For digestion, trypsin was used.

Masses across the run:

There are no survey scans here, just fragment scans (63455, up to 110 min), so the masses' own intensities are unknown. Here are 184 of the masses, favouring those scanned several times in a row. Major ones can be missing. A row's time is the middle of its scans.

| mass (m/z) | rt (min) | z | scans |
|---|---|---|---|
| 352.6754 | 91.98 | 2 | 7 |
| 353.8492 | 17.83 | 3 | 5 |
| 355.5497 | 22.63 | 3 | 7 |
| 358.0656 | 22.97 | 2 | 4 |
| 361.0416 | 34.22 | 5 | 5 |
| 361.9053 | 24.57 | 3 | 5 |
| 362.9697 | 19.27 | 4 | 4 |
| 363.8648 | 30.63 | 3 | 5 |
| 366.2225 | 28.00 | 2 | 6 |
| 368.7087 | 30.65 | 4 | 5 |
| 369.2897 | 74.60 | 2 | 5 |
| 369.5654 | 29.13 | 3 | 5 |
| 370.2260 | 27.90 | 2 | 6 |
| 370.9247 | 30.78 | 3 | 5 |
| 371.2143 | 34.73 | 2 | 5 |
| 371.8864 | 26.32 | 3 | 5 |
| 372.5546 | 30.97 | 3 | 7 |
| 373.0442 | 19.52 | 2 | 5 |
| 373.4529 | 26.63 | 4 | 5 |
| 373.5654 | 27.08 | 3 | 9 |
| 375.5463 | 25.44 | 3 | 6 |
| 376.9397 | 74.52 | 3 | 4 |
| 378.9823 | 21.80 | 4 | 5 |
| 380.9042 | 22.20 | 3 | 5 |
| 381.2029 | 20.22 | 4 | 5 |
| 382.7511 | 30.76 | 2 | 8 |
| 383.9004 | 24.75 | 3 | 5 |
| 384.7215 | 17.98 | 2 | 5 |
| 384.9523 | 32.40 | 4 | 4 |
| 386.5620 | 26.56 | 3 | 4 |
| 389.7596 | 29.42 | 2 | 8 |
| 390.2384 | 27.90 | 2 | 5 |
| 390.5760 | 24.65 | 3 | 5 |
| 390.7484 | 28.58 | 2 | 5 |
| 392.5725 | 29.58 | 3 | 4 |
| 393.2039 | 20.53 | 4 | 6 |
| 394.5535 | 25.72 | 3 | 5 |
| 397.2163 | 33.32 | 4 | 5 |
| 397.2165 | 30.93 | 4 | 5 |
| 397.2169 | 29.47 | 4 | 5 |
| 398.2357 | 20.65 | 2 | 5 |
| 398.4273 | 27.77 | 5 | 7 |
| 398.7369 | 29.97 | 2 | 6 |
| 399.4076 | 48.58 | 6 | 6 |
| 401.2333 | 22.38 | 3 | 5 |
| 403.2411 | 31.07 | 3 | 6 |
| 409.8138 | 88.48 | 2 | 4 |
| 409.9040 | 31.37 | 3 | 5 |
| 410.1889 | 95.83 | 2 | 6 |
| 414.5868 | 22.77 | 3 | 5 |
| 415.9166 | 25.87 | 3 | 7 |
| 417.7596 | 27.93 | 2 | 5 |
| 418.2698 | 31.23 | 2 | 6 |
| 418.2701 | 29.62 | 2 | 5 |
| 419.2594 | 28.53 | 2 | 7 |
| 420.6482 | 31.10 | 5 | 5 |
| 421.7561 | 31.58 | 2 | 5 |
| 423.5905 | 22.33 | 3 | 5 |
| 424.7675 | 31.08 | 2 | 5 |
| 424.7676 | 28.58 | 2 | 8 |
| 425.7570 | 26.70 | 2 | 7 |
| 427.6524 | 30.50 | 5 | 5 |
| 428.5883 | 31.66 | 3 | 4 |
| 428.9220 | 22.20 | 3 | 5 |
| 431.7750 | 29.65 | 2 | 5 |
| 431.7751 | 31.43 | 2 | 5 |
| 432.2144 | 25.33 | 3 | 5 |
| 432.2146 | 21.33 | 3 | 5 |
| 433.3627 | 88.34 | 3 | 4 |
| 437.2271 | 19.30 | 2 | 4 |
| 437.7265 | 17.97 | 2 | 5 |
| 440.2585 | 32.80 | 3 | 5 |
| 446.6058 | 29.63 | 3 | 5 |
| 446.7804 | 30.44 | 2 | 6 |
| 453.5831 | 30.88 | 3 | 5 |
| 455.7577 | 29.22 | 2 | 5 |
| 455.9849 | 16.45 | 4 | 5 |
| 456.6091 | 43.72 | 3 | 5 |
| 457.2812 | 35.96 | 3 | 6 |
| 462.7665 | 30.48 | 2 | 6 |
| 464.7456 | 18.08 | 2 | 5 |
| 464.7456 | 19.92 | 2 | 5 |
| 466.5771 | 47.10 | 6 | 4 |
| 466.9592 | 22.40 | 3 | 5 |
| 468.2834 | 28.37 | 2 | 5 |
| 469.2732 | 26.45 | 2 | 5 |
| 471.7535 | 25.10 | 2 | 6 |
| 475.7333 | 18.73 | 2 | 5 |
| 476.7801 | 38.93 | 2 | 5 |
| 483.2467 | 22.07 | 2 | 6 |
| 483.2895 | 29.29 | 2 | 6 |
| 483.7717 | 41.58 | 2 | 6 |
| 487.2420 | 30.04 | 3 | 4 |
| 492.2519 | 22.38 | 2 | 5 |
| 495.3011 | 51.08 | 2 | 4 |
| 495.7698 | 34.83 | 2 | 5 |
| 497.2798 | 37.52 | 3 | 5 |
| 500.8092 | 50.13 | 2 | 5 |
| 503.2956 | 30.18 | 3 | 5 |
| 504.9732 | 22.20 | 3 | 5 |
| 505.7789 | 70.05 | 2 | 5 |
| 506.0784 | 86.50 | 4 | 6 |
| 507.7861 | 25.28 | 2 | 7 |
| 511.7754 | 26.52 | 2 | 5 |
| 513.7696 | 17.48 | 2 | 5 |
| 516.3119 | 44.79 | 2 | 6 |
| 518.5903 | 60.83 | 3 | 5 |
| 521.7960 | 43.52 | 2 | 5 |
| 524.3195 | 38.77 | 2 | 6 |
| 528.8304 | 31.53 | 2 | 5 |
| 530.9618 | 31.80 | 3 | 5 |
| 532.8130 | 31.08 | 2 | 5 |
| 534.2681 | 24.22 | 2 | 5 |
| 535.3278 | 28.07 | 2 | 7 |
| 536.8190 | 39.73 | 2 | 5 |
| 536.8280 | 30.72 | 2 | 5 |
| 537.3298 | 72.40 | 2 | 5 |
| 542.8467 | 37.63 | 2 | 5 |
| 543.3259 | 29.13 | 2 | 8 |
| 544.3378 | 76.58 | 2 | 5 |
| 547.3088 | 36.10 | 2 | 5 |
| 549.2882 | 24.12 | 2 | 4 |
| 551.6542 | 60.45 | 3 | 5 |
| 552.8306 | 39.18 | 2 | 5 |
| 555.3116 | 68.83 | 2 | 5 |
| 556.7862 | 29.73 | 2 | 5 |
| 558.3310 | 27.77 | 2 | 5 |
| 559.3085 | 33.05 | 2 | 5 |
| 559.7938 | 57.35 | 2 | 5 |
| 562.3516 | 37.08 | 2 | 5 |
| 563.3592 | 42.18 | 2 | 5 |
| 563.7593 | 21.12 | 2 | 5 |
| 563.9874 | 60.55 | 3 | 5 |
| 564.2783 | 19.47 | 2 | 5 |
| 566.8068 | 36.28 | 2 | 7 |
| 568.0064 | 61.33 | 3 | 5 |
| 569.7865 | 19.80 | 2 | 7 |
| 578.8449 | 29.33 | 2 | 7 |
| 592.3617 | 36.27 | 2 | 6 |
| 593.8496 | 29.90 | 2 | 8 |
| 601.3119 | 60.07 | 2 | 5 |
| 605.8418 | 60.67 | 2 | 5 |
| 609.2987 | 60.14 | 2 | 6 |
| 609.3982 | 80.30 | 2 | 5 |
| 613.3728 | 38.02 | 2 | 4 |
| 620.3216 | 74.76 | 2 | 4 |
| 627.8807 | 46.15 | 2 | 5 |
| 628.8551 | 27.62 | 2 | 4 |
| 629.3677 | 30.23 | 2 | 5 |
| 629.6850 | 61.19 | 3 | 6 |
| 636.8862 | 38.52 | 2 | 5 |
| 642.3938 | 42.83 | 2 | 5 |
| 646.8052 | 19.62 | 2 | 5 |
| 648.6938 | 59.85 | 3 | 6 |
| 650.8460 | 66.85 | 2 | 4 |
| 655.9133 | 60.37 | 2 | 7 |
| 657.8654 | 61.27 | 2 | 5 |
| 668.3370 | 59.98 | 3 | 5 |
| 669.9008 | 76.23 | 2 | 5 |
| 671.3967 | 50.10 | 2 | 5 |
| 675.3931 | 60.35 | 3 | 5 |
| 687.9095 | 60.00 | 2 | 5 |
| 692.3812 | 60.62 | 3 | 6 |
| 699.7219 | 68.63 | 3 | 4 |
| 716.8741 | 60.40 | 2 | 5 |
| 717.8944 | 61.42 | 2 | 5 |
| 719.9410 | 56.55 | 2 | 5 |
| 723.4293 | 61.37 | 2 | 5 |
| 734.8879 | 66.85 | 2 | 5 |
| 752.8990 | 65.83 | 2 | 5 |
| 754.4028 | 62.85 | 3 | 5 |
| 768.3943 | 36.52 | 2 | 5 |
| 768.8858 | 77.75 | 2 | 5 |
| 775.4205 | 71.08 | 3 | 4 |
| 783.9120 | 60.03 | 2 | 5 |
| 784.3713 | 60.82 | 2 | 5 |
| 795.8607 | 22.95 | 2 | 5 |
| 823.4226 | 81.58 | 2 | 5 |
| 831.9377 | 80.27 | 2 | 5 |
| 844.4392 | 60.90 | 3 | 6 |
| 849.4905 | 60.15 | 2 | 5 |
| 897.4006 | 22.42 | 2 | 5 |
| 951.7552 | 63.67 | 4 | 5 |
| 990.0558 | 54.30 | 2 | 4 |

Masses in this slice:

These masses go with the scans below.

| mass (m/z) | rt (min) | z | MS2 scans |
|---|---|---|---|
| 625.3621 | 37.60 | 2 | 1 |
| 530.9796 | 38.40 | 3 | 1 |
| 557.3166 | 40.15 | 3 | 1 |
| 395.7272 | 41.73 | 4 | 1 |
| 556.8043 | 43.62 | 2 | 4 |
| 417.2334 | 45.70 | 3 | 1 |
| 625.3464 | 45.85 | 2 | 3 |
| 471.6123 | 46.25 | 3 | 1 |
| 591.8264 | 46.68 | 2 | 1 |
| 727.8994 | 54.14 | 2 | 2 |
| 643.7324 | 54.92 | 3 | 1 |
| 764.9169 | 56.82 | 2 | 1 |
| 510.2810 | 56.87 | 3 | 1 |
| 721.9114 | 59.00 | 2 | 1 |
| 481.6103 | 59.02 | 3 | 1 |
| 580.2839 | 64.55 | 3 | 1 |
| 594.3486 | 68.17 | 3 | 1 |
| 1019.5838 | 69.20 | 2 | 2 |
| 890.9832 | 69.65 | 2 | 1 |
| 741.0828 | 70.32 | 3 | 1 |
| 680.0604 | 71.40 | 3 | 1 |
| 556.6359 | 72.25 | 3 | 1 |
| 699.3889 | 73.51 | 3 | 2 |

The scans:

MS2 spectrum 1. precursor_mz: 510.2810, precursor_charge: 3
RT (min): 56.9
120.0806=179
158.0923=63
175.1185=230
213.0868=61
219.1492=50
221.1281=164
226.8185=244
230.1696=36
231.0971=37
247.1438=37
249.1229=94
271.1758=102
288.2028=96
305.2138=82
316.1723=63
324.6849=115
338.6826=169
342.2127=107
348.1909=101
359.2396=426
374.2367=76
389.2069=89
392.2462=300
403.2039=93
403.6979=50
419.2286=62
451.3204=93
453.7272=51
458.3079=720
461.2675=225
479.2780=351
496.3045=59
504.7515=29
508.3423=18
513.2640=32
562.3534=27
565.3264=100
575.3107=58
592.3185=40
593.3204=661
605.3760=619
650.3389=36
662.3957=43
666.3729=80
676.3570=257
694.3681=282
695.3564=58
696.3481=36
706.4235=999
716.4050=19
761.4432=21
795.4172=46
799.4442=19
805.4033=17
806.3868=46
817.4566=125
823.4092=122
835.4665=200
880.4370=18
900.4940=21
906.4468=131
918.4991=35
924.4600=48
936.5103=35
Possible sequences:
- (tmtpro)-SSNTETFVAIR: secure, 99%
Annotated peaks:
- immonium F, 120.0806
- y1-NH3, 158.0923
- y1, 175.1185
- int(TE-H2O), 213.0868
- int(FV-CO), 219.1492
- int(TF-CO), 221.1281
- int(TE), 231.0971
- int(FV), 247.1438
- int(TF), 249.1229
- y2-NH3, 271.1758
- y2, 288.2028
- cleaved tag, 305.2138
- y3-NH3, 342.2127
- int(TFV), 348.1909
- y3, 359.2396
- b1, 392.2462
- int(TFVA), 419.2286
- y4, 458.3079
- b2-H2O, 461.2675
- b2, 479.2780
- a3, 565.3264
- b3-H2O, 575.3107
- b3, 593.3204
- y5, 605.3760
- a4, 666.3729
- b4-H2O, 676.3570
- b4, 694.3681
- y6, 706.4235
- a5, 795.4172
- b5-H2O, 805.4033
- b5-NH3, 806.3868
- y7-H2O, 817.4566
- b5, 823.4092
- y7, 835.4665
- b6-H2O, 906.4468
- y8-H2O, 918.4991
- b6, 924.4600
- y8, 936.5103

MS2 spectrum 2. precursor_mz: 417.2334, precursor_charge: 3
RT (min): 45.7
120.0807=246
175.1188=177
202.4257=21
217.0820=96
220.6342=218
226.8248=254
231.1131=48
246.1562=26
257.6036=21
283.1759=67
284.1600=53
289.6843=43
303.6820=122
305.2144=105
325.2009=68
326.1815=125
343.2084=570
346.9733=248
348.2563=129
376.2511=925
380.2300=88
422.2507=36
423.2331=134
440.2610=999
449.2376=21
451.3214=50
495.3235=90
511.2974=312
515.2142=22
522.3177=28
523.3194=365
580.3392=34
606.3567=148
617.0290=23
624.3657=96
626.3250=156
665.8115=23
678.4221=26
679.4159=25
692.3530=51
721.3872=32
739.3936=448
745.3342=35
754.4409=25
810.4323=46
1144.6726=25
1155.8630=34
Possible sequences:
- (tmtpro)-AFTDAPPAR: secure, 99%
Annotated peaks:
- immonium F, 120.0807
- y1, 175.1188
- int(TD), 217.0820
- y4++, 220.6342
- y2, 246.1562
- cleaved tag, 305.2144
- y3-NH3, 326.1815
- y3, 343.2084
- a1, 348.2563
- b1, 376.2511
- y4-H2O, 422.2507
- y4-NH3, 423.2331
- y4, 440.2610
- a2, 495.3235
- y5, 511.2974
- b2, 523.3194
- b3-H2O, 606.3567
- b3, 624.3657
- y6, 626.3250
- b4-H2O, 721.3872
- b4, 739.3936
- b5, 810.4323

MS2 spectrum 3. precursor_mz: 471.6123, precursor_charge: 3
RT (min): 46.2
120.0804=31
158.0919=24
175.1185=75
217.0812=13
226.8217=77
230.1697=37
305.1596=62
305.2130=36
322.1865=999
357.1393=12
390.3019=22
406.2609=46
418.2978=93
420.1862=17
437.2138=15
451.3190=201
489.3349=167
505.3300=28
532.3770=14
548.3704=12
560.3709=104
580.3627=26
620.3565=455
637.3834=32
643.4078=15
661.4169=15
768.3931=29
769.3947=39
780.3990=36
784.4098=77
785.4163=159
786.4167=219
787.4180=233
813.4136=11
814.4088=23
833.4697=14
Possible sequences:
- (tmtpro)-IAATDGEK(tmtpro): secure, 99%
Annotated peaks:
- cleaved tag, 305.2130
- a1, 390.3019
- b1, 418.2978
- y1, 451.3190
- b2, 489.3349
- a3, 532.3770
- b3, 560.3709
- y2, 580.3627
- y3-NH3, 620.3565
- y3, 637.3834
- b4-H2O, 643.4078
- b4, 661.4169
- b6, 833.4697

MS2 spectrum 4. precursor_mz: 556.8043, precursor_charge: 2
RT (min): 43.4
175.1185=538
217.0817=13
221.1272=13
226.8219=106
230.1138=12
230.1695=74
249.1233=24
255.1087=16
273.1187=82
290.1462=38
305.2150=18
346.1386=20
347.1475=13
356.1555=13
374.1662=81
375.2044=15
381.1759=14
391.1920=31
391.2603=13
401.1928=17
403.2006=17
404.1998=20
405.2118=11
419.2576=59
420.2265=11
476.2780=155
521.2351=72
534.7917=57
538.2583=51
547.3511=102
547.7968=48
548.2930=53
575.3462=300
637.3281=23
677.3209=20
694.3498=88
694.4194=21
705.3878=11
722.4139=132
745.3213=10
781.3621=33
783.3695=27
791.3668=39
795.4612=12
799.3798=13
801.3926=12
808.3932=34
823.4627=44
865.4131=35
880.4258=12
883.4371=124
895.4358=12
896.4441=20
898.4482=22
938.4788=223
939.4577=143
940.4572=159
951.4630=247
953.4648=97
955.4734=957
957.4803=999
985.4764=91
Possible sequences:
- (tmtpro)-NGVFTDR: secure, 99%
Annotated peaks:
- y1, 175.1185
- y2-NH3, 273.1187
- y2, 290.1462
- cleaved tag, 305.2150
- y3-NH3, 374.1662
- y3, 391.1920
- a1, 391.2603
- int(GVFT), 405.2118
- b1, 419.2576
- b2, 476.2780
- y4-NH3, 521.2351
- y4, 538.2583
- a3, 547.3511
- precursor-H2O++, 547.7968
- precursor-NH3++, 548.2930
- b3, 575.3462
- y5, 637.3281
- y6-NH3, 677.3209
- y6, 694.3498
- a4, 694.4194
- b4-NH3, 705.3878
- b4, 722.4139
- a5, 795.4612
- b5, 823.4627

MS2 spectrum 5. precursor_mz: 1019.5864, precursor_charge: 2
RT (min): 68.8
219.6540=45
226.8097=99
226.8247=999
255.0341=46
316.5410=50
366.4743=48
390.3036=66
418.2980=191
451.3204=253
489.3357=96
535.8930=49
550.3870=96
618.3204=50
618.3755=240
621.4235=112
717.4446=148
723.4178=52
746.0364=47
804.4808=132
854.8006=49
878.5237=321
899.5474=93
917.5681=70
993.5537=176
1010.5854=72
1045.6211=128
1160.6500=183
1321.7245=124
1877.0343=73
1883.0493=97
Possible sequences:
- (tmtpro)-LAEVSLQN(deam)GAEAVK(tmtpro): secure, 99%
Annotated peaks:
- a1, 390.3036
- b1, 418.2980
- y1, 451.3204
- b2, 489.3357
- y2, 550.3870
- b3, 618.3755
- y3, 621.4235
- b4, 717.4446
- b5, 804.4808
- y6, 878.5237
- b6-H2O, 899.5474
- b6, 917.5681
- y7, 993.5537
- precursor-H2O++, 1010.5854
- b7, 1045.6211
- b8, 1160.6500
- y10, 1321.7245

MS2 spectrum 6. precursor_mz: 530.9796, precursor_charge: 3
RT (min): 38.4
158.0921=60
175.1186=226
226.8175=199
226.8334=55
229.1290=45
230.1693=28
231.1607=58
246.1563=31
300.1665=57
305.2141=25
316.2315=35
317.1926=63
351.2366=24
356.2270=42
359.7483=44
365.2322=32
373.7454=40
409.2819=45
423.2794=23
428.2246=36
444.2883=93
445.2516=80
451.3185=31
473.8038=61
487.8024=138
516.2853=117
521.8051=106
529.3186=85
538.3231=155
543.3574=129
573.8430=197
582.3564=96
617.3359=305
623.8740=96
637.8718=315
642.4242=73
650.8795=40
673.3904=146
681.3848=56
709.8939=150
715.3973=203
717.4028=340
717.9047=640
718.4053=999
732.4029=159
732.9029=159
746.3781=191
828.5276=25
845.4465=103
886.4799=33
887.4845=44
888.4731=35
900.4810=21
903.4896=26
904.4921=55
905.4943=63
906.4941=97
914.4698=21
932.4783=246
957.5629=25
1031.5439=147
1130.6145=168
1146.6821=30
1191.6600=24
Possible sequences:
- (tmtpro)-RVVSVETAQAAR: secure, 99%
Annotated peaks:
- y1-NH3, 158.0921
- y1, 175.1186
- y2-NH3, 229.1290
- b1++, 231.1607
- y2, 246.1563
- y3-NH3, 300.1665
- cleaved tag, 305.2141
- y3, 317.1926
- b4-NH3++, 365.2322
- b4++, 373.7454
- b5++, 423.2794
- y4-NH3, 428.2246
- y4, 445.2516
- b6++, 487.8024
- y5, 516.2853
- b7-H2O++, 529.3186
- b7++, 538.3231
- b2-NH3, 543.3574
- b8++, 573.8430
- y6, 617.3359
- b9++, 637.8718
- b3-NH3, 642.4242
- b10++, 673.3904
- y7, 746.3781
- b5-NH3, 828.5276
- y8, 845.4465
- y9-H2O, 914.4698
- y9, 932.4783
- b6-NH3, 957.5629
- y10, 1031.5439
- y11, 1130.6145
- b8, 1146.6821

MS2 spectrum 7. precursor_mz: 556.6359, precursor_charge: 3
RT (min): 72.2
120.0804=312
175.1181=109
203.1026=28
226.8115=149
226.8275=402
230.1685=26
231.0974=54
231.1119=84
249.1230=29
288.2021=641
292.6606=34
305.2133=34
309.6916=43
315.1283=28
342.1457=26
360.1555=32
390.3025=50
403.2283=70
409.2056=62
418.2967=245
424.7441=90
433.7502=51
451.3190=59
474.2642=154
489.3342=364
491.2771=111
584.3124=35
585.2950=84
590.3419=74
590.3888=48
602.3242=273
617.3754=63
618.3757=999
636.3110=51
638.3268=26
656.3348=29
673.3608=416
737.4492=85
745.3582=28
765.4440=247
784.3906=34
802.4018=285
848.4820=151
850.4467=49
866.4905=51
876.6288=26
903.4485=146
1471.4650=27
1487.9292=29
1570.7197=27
Possible sequences:
- (tmtpro)-LAEFTEAQADLR: secure, 99%
Annotated peaks:
- immonium F, 120.0804
- y1, 175.1181
- int(TE-CO), 203.1026
- int(TE), 231.0974
- int(FT-H2O), 231.1119
- int(FT), 249.1230
- y2, 288.2021
- y5-H2O++, 292.6606
- cleaved tag, 305.2133
- int(QAD), 315.1283
- a1, 390.3025
- y3, 403.2283
- b1, 418.2967
- y4, 474.2642
- b2, 489.3342
- y5-H2O, 584.3124
- y5-NH3, 585.2950
- y5, 602.3242
- b3, 618.3757
- y6-NH3, 656.3348
- y6, 673.3608
- a4, 737.4492
- b4, 765.4440
- y7-H2O, 784.3906
- y7, 802.4018
- b5-H2O, 848.4820
- b5, 866.4905
- y8, 903.4485

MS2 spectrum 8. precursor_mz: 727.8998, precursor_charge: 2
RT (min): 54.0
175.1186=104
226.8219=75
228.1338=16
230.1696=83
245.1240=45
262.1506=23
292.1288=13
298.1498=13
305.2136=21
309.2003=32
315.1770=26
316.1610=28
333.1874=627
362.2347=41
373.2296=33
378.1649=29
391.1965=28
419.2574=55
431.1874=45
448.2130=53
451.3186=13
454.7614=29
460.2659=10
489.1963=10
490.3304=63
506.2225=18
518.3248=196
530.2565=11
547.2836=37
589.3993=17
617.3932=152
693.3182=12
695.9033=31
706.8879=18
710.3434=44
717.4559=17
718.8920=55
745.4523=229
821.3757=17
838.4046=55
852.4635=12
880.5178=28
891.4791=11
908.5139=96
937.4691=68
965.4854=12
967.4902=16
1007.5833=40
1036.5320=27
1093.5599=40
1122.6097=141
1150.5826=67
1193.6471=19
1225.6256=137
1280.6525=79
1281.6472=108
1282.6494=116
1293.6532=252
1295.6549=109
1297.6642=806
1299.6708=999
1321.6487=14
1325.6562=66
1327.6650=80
Possible sequences:
- (tmtpro)-GGVVQYVDASR: secure, 99%
Annotated peaks:
- y1, 175.1186
- int(VQ), 228.1338
- y2-NH3, 245.1240
- y2, 262.1506
- int(QY), 292.1288
- cleaved tag, 305.2136
- y3-H2O, 315.1770
- y3-NH3, 316.1610
- y3, 333.1874
- b1, 362.2347
- int(YVD), 378.1649
- int(VQY), 391.1965
- b2, 419.2574
- y4-NH3, 431.1874
- y4, 448.2130
- a3, 490.3304
- int(QYVD), 506.2225
- b3, 518.3248
- y5-NH3, 530.2565
- y5, 547.2836
- a4, 589.3993
- b4, 617.3932
- y6-NH3, 693.3182
- y6, 710.3434
- a5, 717.4559
- precursor-H2O++, 718.8920
- b5, 745.4523
- y7-NH3, 821.3757
- y7, 838.4046
- a6, 880.5178
- b6, 908.5139
- y8, 937.4691
- b7, 1007.5833
- y9, 1036.5320
- y10, 1093.5599
- b8, 1122.6097
- b9, 1193.6471

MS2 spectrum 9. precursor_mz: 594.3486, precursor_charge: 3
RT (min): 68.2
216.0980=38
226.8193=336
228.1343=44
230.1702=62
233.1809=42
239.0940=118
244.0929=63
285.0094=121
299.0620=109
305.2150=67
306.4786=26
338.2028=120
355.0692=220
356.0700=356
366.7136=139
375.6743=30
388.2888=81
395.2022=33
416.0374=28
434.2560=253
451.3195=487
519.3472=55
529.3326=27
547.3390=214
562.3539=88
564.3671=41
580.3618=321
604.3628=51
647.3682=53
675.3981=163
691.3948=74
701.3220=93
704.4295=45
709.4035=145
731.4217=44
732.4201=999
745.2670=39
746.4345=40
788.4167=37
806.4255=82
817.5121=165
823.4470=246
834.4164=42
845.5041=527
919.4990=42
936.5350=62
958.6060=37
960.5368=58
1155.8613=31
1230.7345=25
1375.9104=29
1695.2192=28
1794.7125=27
Possible sequences:
- (tmtpro)-EIQGLINEEK(tmtpro): secure, 99%
Annotated peaks:
- int(NE-CO), 216.0980
- int(IN), 228.1343
- int(NE), 244.0929
- cleaved tag, 305.2150
- b1, 434.2560
- y1, 451.3195
- a2, 519.3472
- b2-H2O, 529.3326
- b2, 547.3390
- y2-H2O, 562.3539
- y2, 580.3618
- b3, 675.3981
- y3-H2O, 691.3948
- a4, 704.4295
- y3, 709.4035
- b4, 732.4201
- y4-NH3, 806.4255
- a5, 817.5121
- y4, 823.4470
- b5, 845.5041
- y5-NH3, 919.4990
- y5, 936.5350

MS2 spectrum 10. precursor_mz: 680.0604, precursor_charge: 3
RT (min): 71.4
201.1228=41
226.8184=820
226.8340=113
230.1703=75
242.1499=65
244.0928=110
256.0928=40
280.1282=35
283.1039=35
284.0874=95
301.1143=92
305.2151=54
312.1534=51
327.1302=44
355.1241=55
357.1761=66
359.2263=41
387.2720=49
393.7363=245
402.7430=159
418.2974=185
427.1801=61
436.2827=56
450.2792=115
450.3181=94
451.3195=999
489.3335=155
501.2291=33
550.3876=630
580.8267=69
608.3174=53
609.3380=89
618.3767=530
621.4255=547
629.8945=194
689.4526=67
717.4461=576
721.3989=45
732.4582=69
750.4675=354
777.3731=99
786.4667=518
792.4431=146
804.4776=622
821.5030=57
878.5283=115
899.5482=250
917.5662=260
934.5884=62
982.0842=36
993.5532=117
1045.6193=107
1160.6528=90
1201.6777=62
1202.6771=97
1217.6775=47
Same neutral mass as scan 5, at another charge, but 3 min later. The peaks in common include scan 5's b6, b7, b8, y1, y2, y3, y6 and y7.
Possible sequences:
- (tmtpro)-LAEVSLQN(deam)GAEAVK(tmtpro): secure, 99%
Annotated peaks:
- int(SL), 201.1228
- int(LQ), 242.1499
- int(QN(deam)), 244.0928
- int(QN(deam)G), 301.1143
- cleaved tag, 305.2151
- int(LQN(deam)), 357.1761
- y5-NH3++, 402.7430
- b1, 418.2974
- y1, 451.3195
- b2, 489.3335
- y2, 550.3876
- y9-NH3++, 609.3380
- b3, 618.3767
- y3, 621.4255
- a4, 689.4526
- b4, 717.4461
- y4-H2O, 732.4582
- y4, 750.4675
- b5-H2O, 786.4667
- b5, 804.4776
- y5, 821.5030
- y6, 878.5283
- b6-H2O, 899.5482
- b6, 917.5662
- y7, 993.5532
- b7, 1045.6193
- b8, 1160.6528
- b9, 1217.6775

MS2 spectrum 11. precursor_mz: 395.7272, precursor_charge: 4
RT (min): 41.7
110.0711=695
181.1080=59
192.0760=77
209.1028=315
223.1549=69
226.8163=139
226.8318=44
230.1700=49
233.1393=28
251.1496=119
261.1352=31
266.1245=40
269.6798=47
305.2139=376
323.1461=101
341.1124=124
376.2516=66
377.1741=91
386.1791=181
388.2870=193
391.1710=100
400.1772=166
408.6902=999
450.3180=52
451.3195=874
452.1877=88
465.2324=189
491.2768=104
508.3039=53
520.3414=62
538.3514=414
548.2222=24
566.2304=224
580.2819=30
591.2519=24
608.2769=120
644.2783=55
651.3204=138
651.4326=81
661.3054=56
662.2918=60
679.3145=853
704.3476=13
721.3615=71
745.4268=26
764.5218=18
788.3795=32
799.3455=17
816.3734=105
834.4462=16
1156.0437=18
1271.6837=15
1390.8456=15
Possible sequences:
- AHGGENIHIISK(tmtpro): secure, 99%
Annotated peaks:
- immonium H, 110.0711
- a2, 181.1080
- b2, 209.1028
- int(IH-CO), 223.1549
- int(IH), 251.1496
- b3, 266.1245
- y2++, 269.6798
- cleaved tag, 305.2139
- b4, 323.1461
- b8-NH3++, 400.1772
- b8++, 408.6902
- y1, 451.3195
- b5, 452.1877
- b9++, 465.2324
- y2-H2O, 520.3414
- y2, 538.3514
- b6-H2O, 548.2222
- b6, 566.2304
- a7, 651.3204
- y3, 651.4326
- b7-H2O, 661.3054
- b7-NH3, 662.2918
- b7, 679.3145
- y4, 764.5218
- a8, 788.3795
- b8-NH3, 799.3455
- b8, 816.3734

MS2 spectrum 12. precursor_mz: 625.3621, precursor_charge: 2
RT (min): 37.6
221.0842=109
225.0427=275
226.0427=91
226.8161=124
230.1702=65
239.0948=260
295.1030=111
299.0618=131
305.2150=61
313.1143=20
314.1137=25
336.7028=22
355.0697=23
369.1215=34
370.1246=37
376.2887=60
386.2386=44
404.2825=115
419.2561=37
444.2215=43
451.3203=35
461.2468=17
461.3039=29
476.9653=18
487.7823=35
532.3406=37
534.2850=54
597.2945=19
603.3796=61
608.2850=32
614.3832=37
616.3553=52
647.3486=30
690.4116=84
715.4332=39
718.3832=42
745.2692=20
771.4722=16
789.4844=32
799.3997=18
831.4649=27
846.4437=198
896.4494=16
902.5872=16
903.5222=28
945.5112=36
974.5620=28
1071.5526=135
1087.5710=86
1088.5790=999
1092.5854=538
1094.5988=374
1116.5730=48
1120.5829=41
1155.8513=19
Possible sequences:
- (tmtpro)-VGAASVNATR: secure, 99%
Annotated peaks:
- cleaved tag, 305.2150
- a1, 376.2887
- b1, 404.2825
- y4-NH3, 444.2215
- y4, 461.2468
- b2, 461.3039
- b3, 532.3406
- b4, 603.3796
- precursor-H2O++, 616.3553
- y6, 647.3486
- b5, 690.4116
- y7, 718.3832
- b6-H2O, 771.4722
- b6, 789.4844
- y9, 846.4437
- b7, 903.5222
- b8, 974.5620

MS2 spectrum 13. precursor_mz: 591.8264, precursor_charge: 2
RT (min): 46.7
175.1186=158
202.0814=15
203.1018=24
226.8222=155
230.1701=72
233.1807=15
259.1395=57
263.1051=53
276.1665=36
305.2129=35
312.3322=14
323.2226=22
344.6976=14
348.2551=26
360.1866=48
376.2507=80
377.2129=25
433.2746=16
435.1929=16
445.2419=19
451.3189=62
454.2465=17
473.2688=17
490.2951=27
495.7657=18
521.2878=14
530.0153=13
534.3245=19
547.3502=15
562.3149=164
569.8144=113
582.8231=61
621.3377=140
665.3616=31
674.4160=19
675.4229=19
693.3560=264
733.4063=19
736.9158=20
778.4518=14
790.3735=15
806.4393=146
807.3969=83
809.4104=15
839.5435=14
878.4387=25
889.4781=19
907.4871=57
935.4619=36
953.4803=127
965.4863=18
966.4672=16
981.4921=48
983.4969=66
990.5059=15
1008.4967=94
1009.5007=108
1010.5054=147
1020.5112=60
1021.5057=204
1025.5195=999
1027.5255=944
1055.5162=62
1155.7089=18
Possible sequences:
- (tmtpro)-AGEMLTTR: secure, 99%
Annotated peaks:
- y1, 175.1186
- y2-NH3, 259.1395
- y2, 276.1665
- cleaved tag, 305.2129
- a1, 348.2551
- y3-NH3, 360.1866
- b1, 376.2507
- y3, 377.2129
- b2, 433.2746
- y4-NH3, 473.2688
- y4, 490.2951
- a3, 534.3245
- b3, 562.3149
- precursor-H2O++, 582.8231
- y5, 621.3377
- a4, 665.3616
- b4, 693.3560
- y7-NH3, 790.3735
- b5, 806.4393
- y7, 807.3969
- b6-H2O, 889.4781
- b6, 907.4871

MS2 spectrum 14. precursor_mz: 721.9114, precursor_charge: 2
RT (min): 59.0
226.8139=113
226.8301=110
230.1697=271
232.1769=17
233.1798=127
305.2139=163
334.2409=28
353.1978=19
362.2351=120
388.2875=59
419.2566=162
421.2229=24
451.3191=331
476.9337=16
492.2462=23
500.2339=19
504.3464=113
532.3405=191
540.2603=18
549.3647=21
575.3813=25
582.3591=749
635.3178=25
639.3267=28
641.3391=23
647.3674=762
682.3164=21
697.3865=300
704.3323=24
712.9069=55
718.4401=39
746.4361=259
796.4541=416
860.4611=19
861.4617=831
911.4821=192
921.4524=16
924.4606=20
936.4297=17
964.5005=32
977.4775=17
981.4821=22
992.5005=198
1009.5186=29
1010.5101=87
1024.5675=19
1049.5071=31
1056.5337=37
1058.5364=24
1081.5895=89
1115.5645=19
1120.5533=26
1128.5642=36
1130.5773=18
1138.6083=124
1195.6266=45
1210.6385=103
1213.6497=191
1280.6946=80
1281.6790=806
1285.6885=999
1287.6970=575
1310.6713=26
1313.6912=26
Possible sequences:
- (tmtpro)-GGIDVDMK(tmtpro): secure, 99%
Annotated peaks:
- cleaved tag, 305.2139
- a1, 334.2409
- b1, 362.2351
- b2, 419.2566
- y1, 451.3191
- a3, 504.3464
- b3, 532.3405
- y2, 582.3591
- b4, 647.3674
- y3, 697.3865
- precursor-H2O++, 712.9069
- a5, 718.4401
- b5, 746.4361
- y4, 796.4541
- b6, 861.4617
- y5, 911.4821
- b7, 992.5005
- y6, 1024.5675
- y7, 1081.5895

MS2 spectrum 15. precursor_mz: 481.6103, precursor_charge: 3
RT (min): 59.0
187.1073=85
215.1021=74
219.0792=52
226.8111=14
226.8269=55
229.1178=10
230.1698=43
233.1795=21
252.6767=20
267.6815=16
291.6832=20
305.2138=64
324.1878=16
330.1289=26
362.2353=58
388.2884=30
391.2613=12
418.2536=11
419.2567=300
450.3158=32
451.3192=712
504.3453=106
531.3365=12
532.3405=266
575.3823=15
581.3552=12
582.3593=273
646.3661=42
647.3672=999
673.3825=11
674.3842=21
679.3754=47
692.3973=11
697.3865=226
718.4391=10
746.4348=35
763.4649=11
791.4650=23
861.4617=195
The same neutral mass as scan 14, at another charge and at about the same time. Shared peaks include that scan's b2, b3, b4, b5, b6, y1, y2 and y3.
Possible sequences:
- (tmtpro)-GGIDVDMK(tmtpro): secure, 99%
Annotated peaks:
- int(DV-CO), 187.1073
- int(DV), 215.1021
- int(ID), 229.1178
- y2++, 291.6832
- cleaved tag, 305.2138
- int(DVD), 330.1289
- b1, 362.2353
- a2, 391.2613
- b2, 419.2567
- y1, 451.3192
- a3, 504.3453
- b3, 532.3405
- y2, 582.3593
- b4, 647.3672
- y3-H2O, 679.3754
- y3, 697.3865
- a5, 718.4391
- b5, 746.4348
- b6, 861.4617

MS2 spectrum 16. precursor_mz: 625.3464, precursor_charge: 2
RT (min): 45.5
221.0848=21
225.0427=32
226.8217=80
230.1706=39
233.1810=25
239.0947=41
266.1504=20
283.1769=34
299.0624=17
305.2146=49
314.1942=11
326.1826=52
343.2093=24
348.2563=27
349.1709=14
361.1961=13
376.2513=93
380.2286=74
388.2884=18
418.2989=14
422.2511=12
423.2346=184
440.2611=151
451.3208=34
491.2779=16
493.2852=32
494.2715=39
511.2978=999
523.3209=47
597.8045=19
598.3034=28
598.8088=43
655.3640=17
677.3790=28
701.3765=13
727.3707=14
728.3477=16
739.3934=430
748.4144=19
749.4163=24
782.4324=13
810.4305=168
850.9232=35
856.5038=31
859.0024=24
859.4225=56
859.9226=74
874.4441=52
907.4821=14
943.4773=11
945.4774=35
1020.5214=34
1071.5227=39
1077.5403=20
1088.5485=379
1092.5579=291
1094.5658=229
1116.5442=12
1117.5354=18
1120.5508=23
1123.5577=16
The same neutral mass as scan 2, at another charge and at about the same time. Recurring here: that scan's b1, b2, b4, b5, y3, y4 and y5.
Possible sequences:
- (tmtpro)-AFTDAPPAR: secure, 99%
Annotated peaks:
- int(APP), 266.1504
- cleaved tag, 305.2146
- y3-NH3, 326.1826
- y3, 343.2093
- a1, 348.2563
- b1, 376.2513
- y4-H2O, 422.2511
- y4-NH3, 423.2346
- y4, 440.2611
- y5-NH3, 494.2715
- y5, 511.2978
- b2, 523.3209
- y7, 727.3707
- b4, 739.3934
- a5, 782.4324
- b5, 810.4305
- y8, 874.4441
- b6, 907.4821

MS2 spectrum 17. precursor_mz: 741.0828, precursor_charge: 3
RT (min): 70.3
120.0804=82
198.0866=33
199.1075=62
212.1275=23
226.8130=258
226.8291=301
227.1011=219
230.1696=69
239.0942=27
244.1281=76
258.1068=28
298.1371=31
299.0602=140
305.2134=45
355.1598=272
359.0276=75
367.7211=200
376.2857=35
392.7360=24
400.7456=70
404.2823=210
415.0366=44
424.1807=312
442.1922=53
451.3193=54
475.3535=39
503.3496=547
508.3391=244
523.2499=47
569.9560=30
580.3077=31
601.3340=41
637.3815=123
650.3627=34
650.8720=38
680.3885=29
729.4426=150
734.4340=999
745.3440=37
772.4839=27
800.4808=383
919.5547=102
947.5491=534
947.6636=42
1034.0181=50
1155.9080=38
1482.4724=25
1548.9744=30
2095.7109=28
Possible sequences:
- (tmtpro)-VVPEAFPEQSVPEGK(tmtpro): secure, 99%
Annotated peaks:
- immonium F, 120.0804
- int(PE-CO), 199.1075
- int(PE), 227.1011
- int(EQ), 258.1068
- int(PEA), 298.1371
- cleaved tag, 305.2134
- int(PEQ), 355.1598
- y4++, 367.7211
- a1, 376.2857
- b1, 404.2823
- int(PEQS), 442.1922
- y1, 451.3193
- a2, 475.3535
- b2, 503.3496
- y2, 508.3391
- y3, 637.3815
- b4, 729.4426
- y4, 734.4340
- a5, 772.4839
- b5, 800.4808
- a6, 919.5547
- b6, 947.5491

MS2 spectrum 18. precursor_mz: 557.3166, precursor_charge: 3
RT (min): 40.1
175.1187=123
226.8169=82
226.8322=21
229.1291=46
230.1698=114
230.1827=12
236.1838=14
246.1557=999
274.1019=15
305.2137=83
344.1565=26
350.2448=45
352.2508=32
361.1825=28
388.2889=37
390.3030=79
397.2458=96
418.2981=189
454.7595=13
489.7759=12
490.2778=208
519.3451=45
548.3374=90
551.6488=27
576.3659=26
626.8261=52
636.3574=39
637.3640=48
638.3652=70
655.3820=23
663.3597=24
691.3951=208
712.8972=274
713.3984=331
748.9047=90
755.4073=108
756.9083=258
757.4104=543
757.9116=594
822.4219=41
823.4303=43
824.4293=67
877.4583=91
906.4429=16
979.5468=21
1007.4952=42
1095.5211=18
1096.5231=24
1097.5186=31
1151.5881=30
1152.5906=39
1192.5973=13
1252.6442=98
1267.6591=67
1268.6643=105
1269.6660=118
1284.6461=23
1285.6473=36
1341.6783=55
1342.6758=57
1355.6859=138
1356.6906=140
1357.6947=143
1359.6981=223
Possible sequences:
- (tmtpro)-ITGDADK(tmtpro)DAR: secure, 99%
Annotated peaks:
- y1, 175.1187
- y2-NH3, 229.1291
- y2, 246.1557
- int(TGD), 274.1019
- cleaved tag, 305.2137
- y3-NH3, 344.1565
- y3, 361.1825
- a1, 390.3030
- y4++, 397.2458
- b1, 418.2981
- y5++, 454.7595
- y6++, 490.2778
- b2, 519.3451
- b3, 576.3659
- y9++, 626.8261
- b7++, 655.3820
- int(DK(tmtpro)D), 663.3597
- b4, 691.3951
- b8++, 712.8972
- b8++ 13C, 713.3984
- b6, 877.4583
- y6, 979.5468
- y8, 1151.5881
- y8 13C, 1152.5906
- y9, 1252.6442

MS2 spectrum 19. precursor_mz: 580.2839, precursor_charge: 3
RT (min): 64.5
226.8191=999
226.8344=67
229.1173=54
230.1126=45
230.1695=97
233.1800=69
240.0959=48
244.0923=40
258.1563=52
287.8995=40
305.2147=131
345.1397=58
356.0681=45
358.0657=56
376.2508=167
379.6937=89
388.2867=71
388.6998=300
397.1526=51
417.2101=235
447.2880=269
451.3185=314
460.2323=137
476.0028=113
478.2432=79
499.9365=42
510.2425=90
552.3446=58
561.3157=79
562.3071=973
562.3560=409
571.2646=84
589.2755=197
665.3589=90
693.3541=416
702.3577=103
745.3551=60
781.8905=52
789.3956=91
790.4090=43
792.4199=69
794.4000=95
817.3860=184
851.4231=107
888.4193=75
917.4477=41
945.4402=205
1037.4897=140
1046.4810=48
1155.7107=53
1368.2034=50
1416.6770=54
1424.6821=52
Possible sequences:
- (tmtpro)-AADMTGADIEAMT(-h2o)R: favoured, 80%
- (tmtpro)-AADMTGADIE(-h2o)AMTR: outside chance, 5%
Localization is not certain.
Annotated peaks, taking the likeliest candidate:
- int(DI), 229.1173
- int(TGA), 230.1126
- int(GAD), 244.0923
- y2, 258.1563
- cleaved tag, 305.2147
- int(TGAD), 345.1397
- b1, 376.2508
- b2, 447.2880
- y4, 460.2323
- y5-H2O, 571.2646
- y5, 589.2755
- a4, 665.3589
- b4, 693.3541
- y6, 702.3577
- b5, 794.4000
- y7, 817.3860
- b6, 851.4231
- y8, 888.4193
- y9, 945.4402
- b8, 1037.4897
- y10, 1046.4810

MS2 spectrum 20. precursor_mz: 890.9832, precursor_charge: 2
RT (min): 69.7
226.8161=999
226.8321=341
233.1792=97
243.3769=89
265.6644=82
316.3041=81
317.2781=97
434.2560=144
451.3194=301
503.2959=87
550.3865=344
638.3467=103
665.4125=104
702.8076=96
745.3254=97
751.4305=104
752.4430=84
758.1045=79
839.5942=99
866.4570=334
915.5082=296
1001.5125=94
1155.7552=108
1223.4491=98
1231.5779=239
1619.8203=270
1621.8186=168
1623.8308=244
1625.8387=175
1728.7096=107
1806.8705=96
Possible sequences:
- (tmtpro)-EGFIDYSN(deam)VK(tmtpro): secure, 99%
Annotated peaks:
- b1, 434.2560
- y1, 451.3194
- y2, 550.3865
- b3, 638.3467
- y3, 665.4125
- b4, 751.4305
- y4, 752.4430
- b5, 866.4570
- y5, 915.5082
- b8, 1231.5779

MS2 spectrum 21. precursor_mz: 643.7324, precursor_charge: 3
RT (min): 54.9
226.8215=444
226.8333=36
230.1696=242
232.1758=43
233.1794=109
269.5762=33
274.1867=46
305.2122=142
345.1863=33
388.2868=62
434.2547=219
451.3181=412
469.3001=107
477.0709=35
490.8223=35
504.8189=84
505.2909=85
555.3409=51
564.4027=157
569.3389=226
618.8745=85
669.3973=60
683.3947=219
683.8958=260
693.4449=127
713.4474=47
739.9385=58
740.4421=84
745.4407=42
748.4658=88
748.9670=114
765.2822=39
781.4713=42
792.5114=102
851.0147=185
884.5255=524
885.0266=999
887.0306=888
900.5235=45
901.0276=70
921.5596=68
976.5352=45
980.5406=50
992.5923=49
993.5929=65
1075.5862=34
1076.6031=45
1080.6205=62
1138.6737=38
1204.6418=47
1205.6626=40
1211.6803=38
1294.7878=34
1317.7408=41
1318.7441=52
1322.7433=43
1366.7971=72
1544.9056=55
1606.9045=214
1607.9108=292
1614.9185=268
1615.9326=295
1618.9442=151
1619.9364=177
Possible sequences:
- (tmtpro)-EAK(tmtpro)AEVELK(tmtpro): secure, 99%
Annotated peaks:
- cleaved tag, 305.2122
- b1, 434.2547
- y1, 451.3181
- b3++, 469.3001
- b4++, 504.8189
- b2, 505.2909
- y2, 564.4027
- b5++, 569.3389
- b6++, 618.8745
- b7++, 683.3947
- b7++ 13C, 683.8958
- y3, 693.4449
- b8++, 739.9385
- b8++ 13C, 740.4421
- y8++, 748.4658
- y8++ 13C, 748.9670
- y4, 792.5114
- y5, 921.5596
- y6, 992.5923

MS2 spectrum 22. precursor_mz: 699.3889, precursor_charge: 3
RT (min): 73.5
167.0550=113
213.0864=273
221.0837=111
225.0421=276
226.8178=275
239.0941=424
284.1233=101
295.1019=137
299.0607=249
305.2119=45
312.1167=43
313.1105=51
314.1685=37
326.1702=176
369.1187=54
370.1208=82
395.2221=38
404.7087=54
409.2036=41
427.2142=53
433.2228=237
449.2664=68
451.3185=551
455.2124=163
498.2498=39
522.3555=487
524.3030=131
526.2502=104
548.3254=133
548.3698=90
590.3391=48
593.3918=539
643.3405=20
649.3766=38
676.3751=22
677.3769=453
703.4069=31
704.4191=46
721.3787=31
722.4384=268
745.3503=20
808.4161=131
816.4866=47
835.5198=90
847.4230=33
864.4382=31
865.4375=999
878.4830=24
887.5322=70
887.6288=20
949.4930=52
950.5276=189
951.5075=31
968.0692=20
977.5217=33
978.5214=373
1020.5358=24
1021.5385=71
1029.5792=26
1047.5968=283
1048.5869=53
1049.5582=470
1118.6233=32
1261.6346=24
Possible sequences:
- (tmtpro)-GSVEMGIAPDLEAAK(tmtpro): secure, 99%
Annotated peaks:
- int(PD), 213.0864
- int(APD), 284.1233
- cleaved tag, 305.2119
- int(LEA), 314.1685
- int(PDL), 326.1702
- b2, 449.2664
- y1, 451.3185
- int(PDLE), 455.2124
- y2, 522.3555
- y7++, 524.3030
- int(PDLEA), 526.2502
- y3, 593.3918
- b4, 677.3769
- y4-H2O, 704.4191
- y4, 722.4384
- b5, 808.4161
- y5, 835.5198
- b6-H2O, 847.4230
- b6, 865.4375
- a7, 950.5276
- b7, 978.5214
- y7-H2O, 1029.5792
- y7, 1047.5968
- b8, 1049.5582
- y8, 1118.6233
- b10, 1261.6346

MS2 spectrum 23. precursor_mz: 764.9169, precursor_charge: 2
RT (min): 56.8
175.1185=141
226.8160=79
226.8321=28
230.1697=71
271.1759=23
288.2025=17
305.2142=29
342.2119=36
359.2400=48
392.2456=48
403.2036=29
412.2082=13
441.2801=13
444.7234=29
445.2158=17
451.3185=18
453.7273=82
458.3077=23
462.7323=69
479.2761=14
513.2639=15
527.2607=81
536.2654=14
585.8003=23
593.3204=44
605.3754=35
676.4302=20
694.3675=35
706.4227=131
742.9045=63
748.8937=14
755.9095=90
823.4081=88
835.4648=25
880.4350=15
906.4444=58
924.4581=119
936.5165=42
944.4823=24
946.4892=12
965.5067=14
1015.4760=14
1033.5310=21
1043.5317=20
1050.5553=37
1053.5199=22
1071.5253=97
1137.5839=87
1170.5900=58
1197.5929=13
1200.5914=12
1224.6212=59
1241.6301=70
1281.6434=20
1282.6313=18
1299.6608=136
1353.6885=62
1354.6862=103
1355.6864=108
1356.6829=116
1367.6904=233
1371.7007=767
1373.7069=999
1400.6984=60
Same neutral mass as scan 1, at another charge and at about the same time. Recurring here: that scan's y1, y2, y3, y4, y5, y6, y7 and y8.
Possible sequences:
- (tmtpro)-SSNTETFVAIR: secure, 99%
Annotated peaks:
- y1, 175.1185
- y2-NH3, 271.1759
- y2, 288.2025
- cleaved tag, 305.2142
- y3-NH3, 342.2119
- y3, 359.2400
- b1, 392.2456
- y4-NH3, 441.2801
- y4, 458.3077
- b2, 479.2761
- b3, 593.3204
- y5, 605.3754
- b4, 694.3675
- y6, 706.4227
- precursor-H2O++, 755.9095
- b5, 823.4081
- y7, 835.4648
- b6-H2O, 906.4444
- b6, 924.4581
- y8, 936.5165
- y9-NH3, 1033.5310
- a7, 1043.5317
- y9, 1050.5553
- b7-H2O, 1053.5199
- b7, 1071.5253
- y10, 1137.5839
- b8, 1170.5900
- b9, 1241.6301

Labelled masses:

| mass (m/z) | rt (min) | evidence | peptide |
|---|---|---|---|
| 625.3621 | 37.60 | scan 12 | (tmtpro)-VGAASVNATR |
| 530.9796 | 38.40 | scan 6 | (tmtpro)-RVVSVETAQAAR |
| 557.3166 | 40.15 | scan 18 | (tmtpro)-ITGDADK(tmtpro)DAR |
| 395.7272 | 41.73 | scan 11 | AHGGENIHIISK(tmtpro) |
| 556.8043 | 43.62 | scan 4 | (tmtpro)-NGVFTDR |
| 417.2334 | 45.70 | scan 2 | (tmtpro)-AFTDAPPAR |
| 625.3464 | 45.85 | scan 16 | (tmtpro)-AFTDAPPAR |
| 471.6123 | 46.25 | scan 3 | (tmtpro)-IAATDGEK(tmtpro) |
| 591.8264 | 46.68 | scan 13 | (tmtpro)-AGEMLTTR |
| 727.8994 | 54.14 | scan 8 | (tmtpro)-GGVVQYVDASR |
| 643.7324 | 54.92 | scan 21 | (tmtpro)-EAK(tmtpro)AEVELK(tmtpro) |
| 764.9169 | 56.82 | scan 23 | (tmtpro)-SSNTETFVAIR |
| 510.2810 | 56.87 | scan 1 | (tmtpro)-SSNTETFVAIR |
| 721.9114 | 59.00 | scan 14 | (tmtpro)-GGIDVDMK(tmtpro) |
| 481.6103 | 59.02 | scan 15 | (tmtpro)-GGIDVDMK(tmtpro) |
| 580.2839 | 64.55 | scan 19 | (tmtpro)-AADMTGADIEAMT(-h2o)R (site uncertain) |
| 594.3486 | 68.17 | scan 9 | (tmtpro)-EIQGLINEEK(tmtpro) |
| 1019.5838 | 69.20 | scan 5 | (tmtpro)-LAEVSLQN(deam)GAEAVK(tmtpro) |
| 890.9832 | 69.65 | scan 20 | (tmtpro)-EGFIDYSN(deam)VK(tmtpro) |
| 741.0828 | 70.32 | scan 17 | (tmtpro)-VVPEAFPEQSVPEGK(tmtpro) |
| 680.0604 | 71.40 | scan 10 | (tmtpro)-LAEVSLQN(deam)GAEAVK(tmtpro) |
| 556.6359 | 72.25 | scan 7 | (tmtpro)-LAEFTEAQADLR |
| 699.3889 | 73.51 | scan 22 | (tmtpro)-GSVEMGIAPDLEAAK(tmtpro) |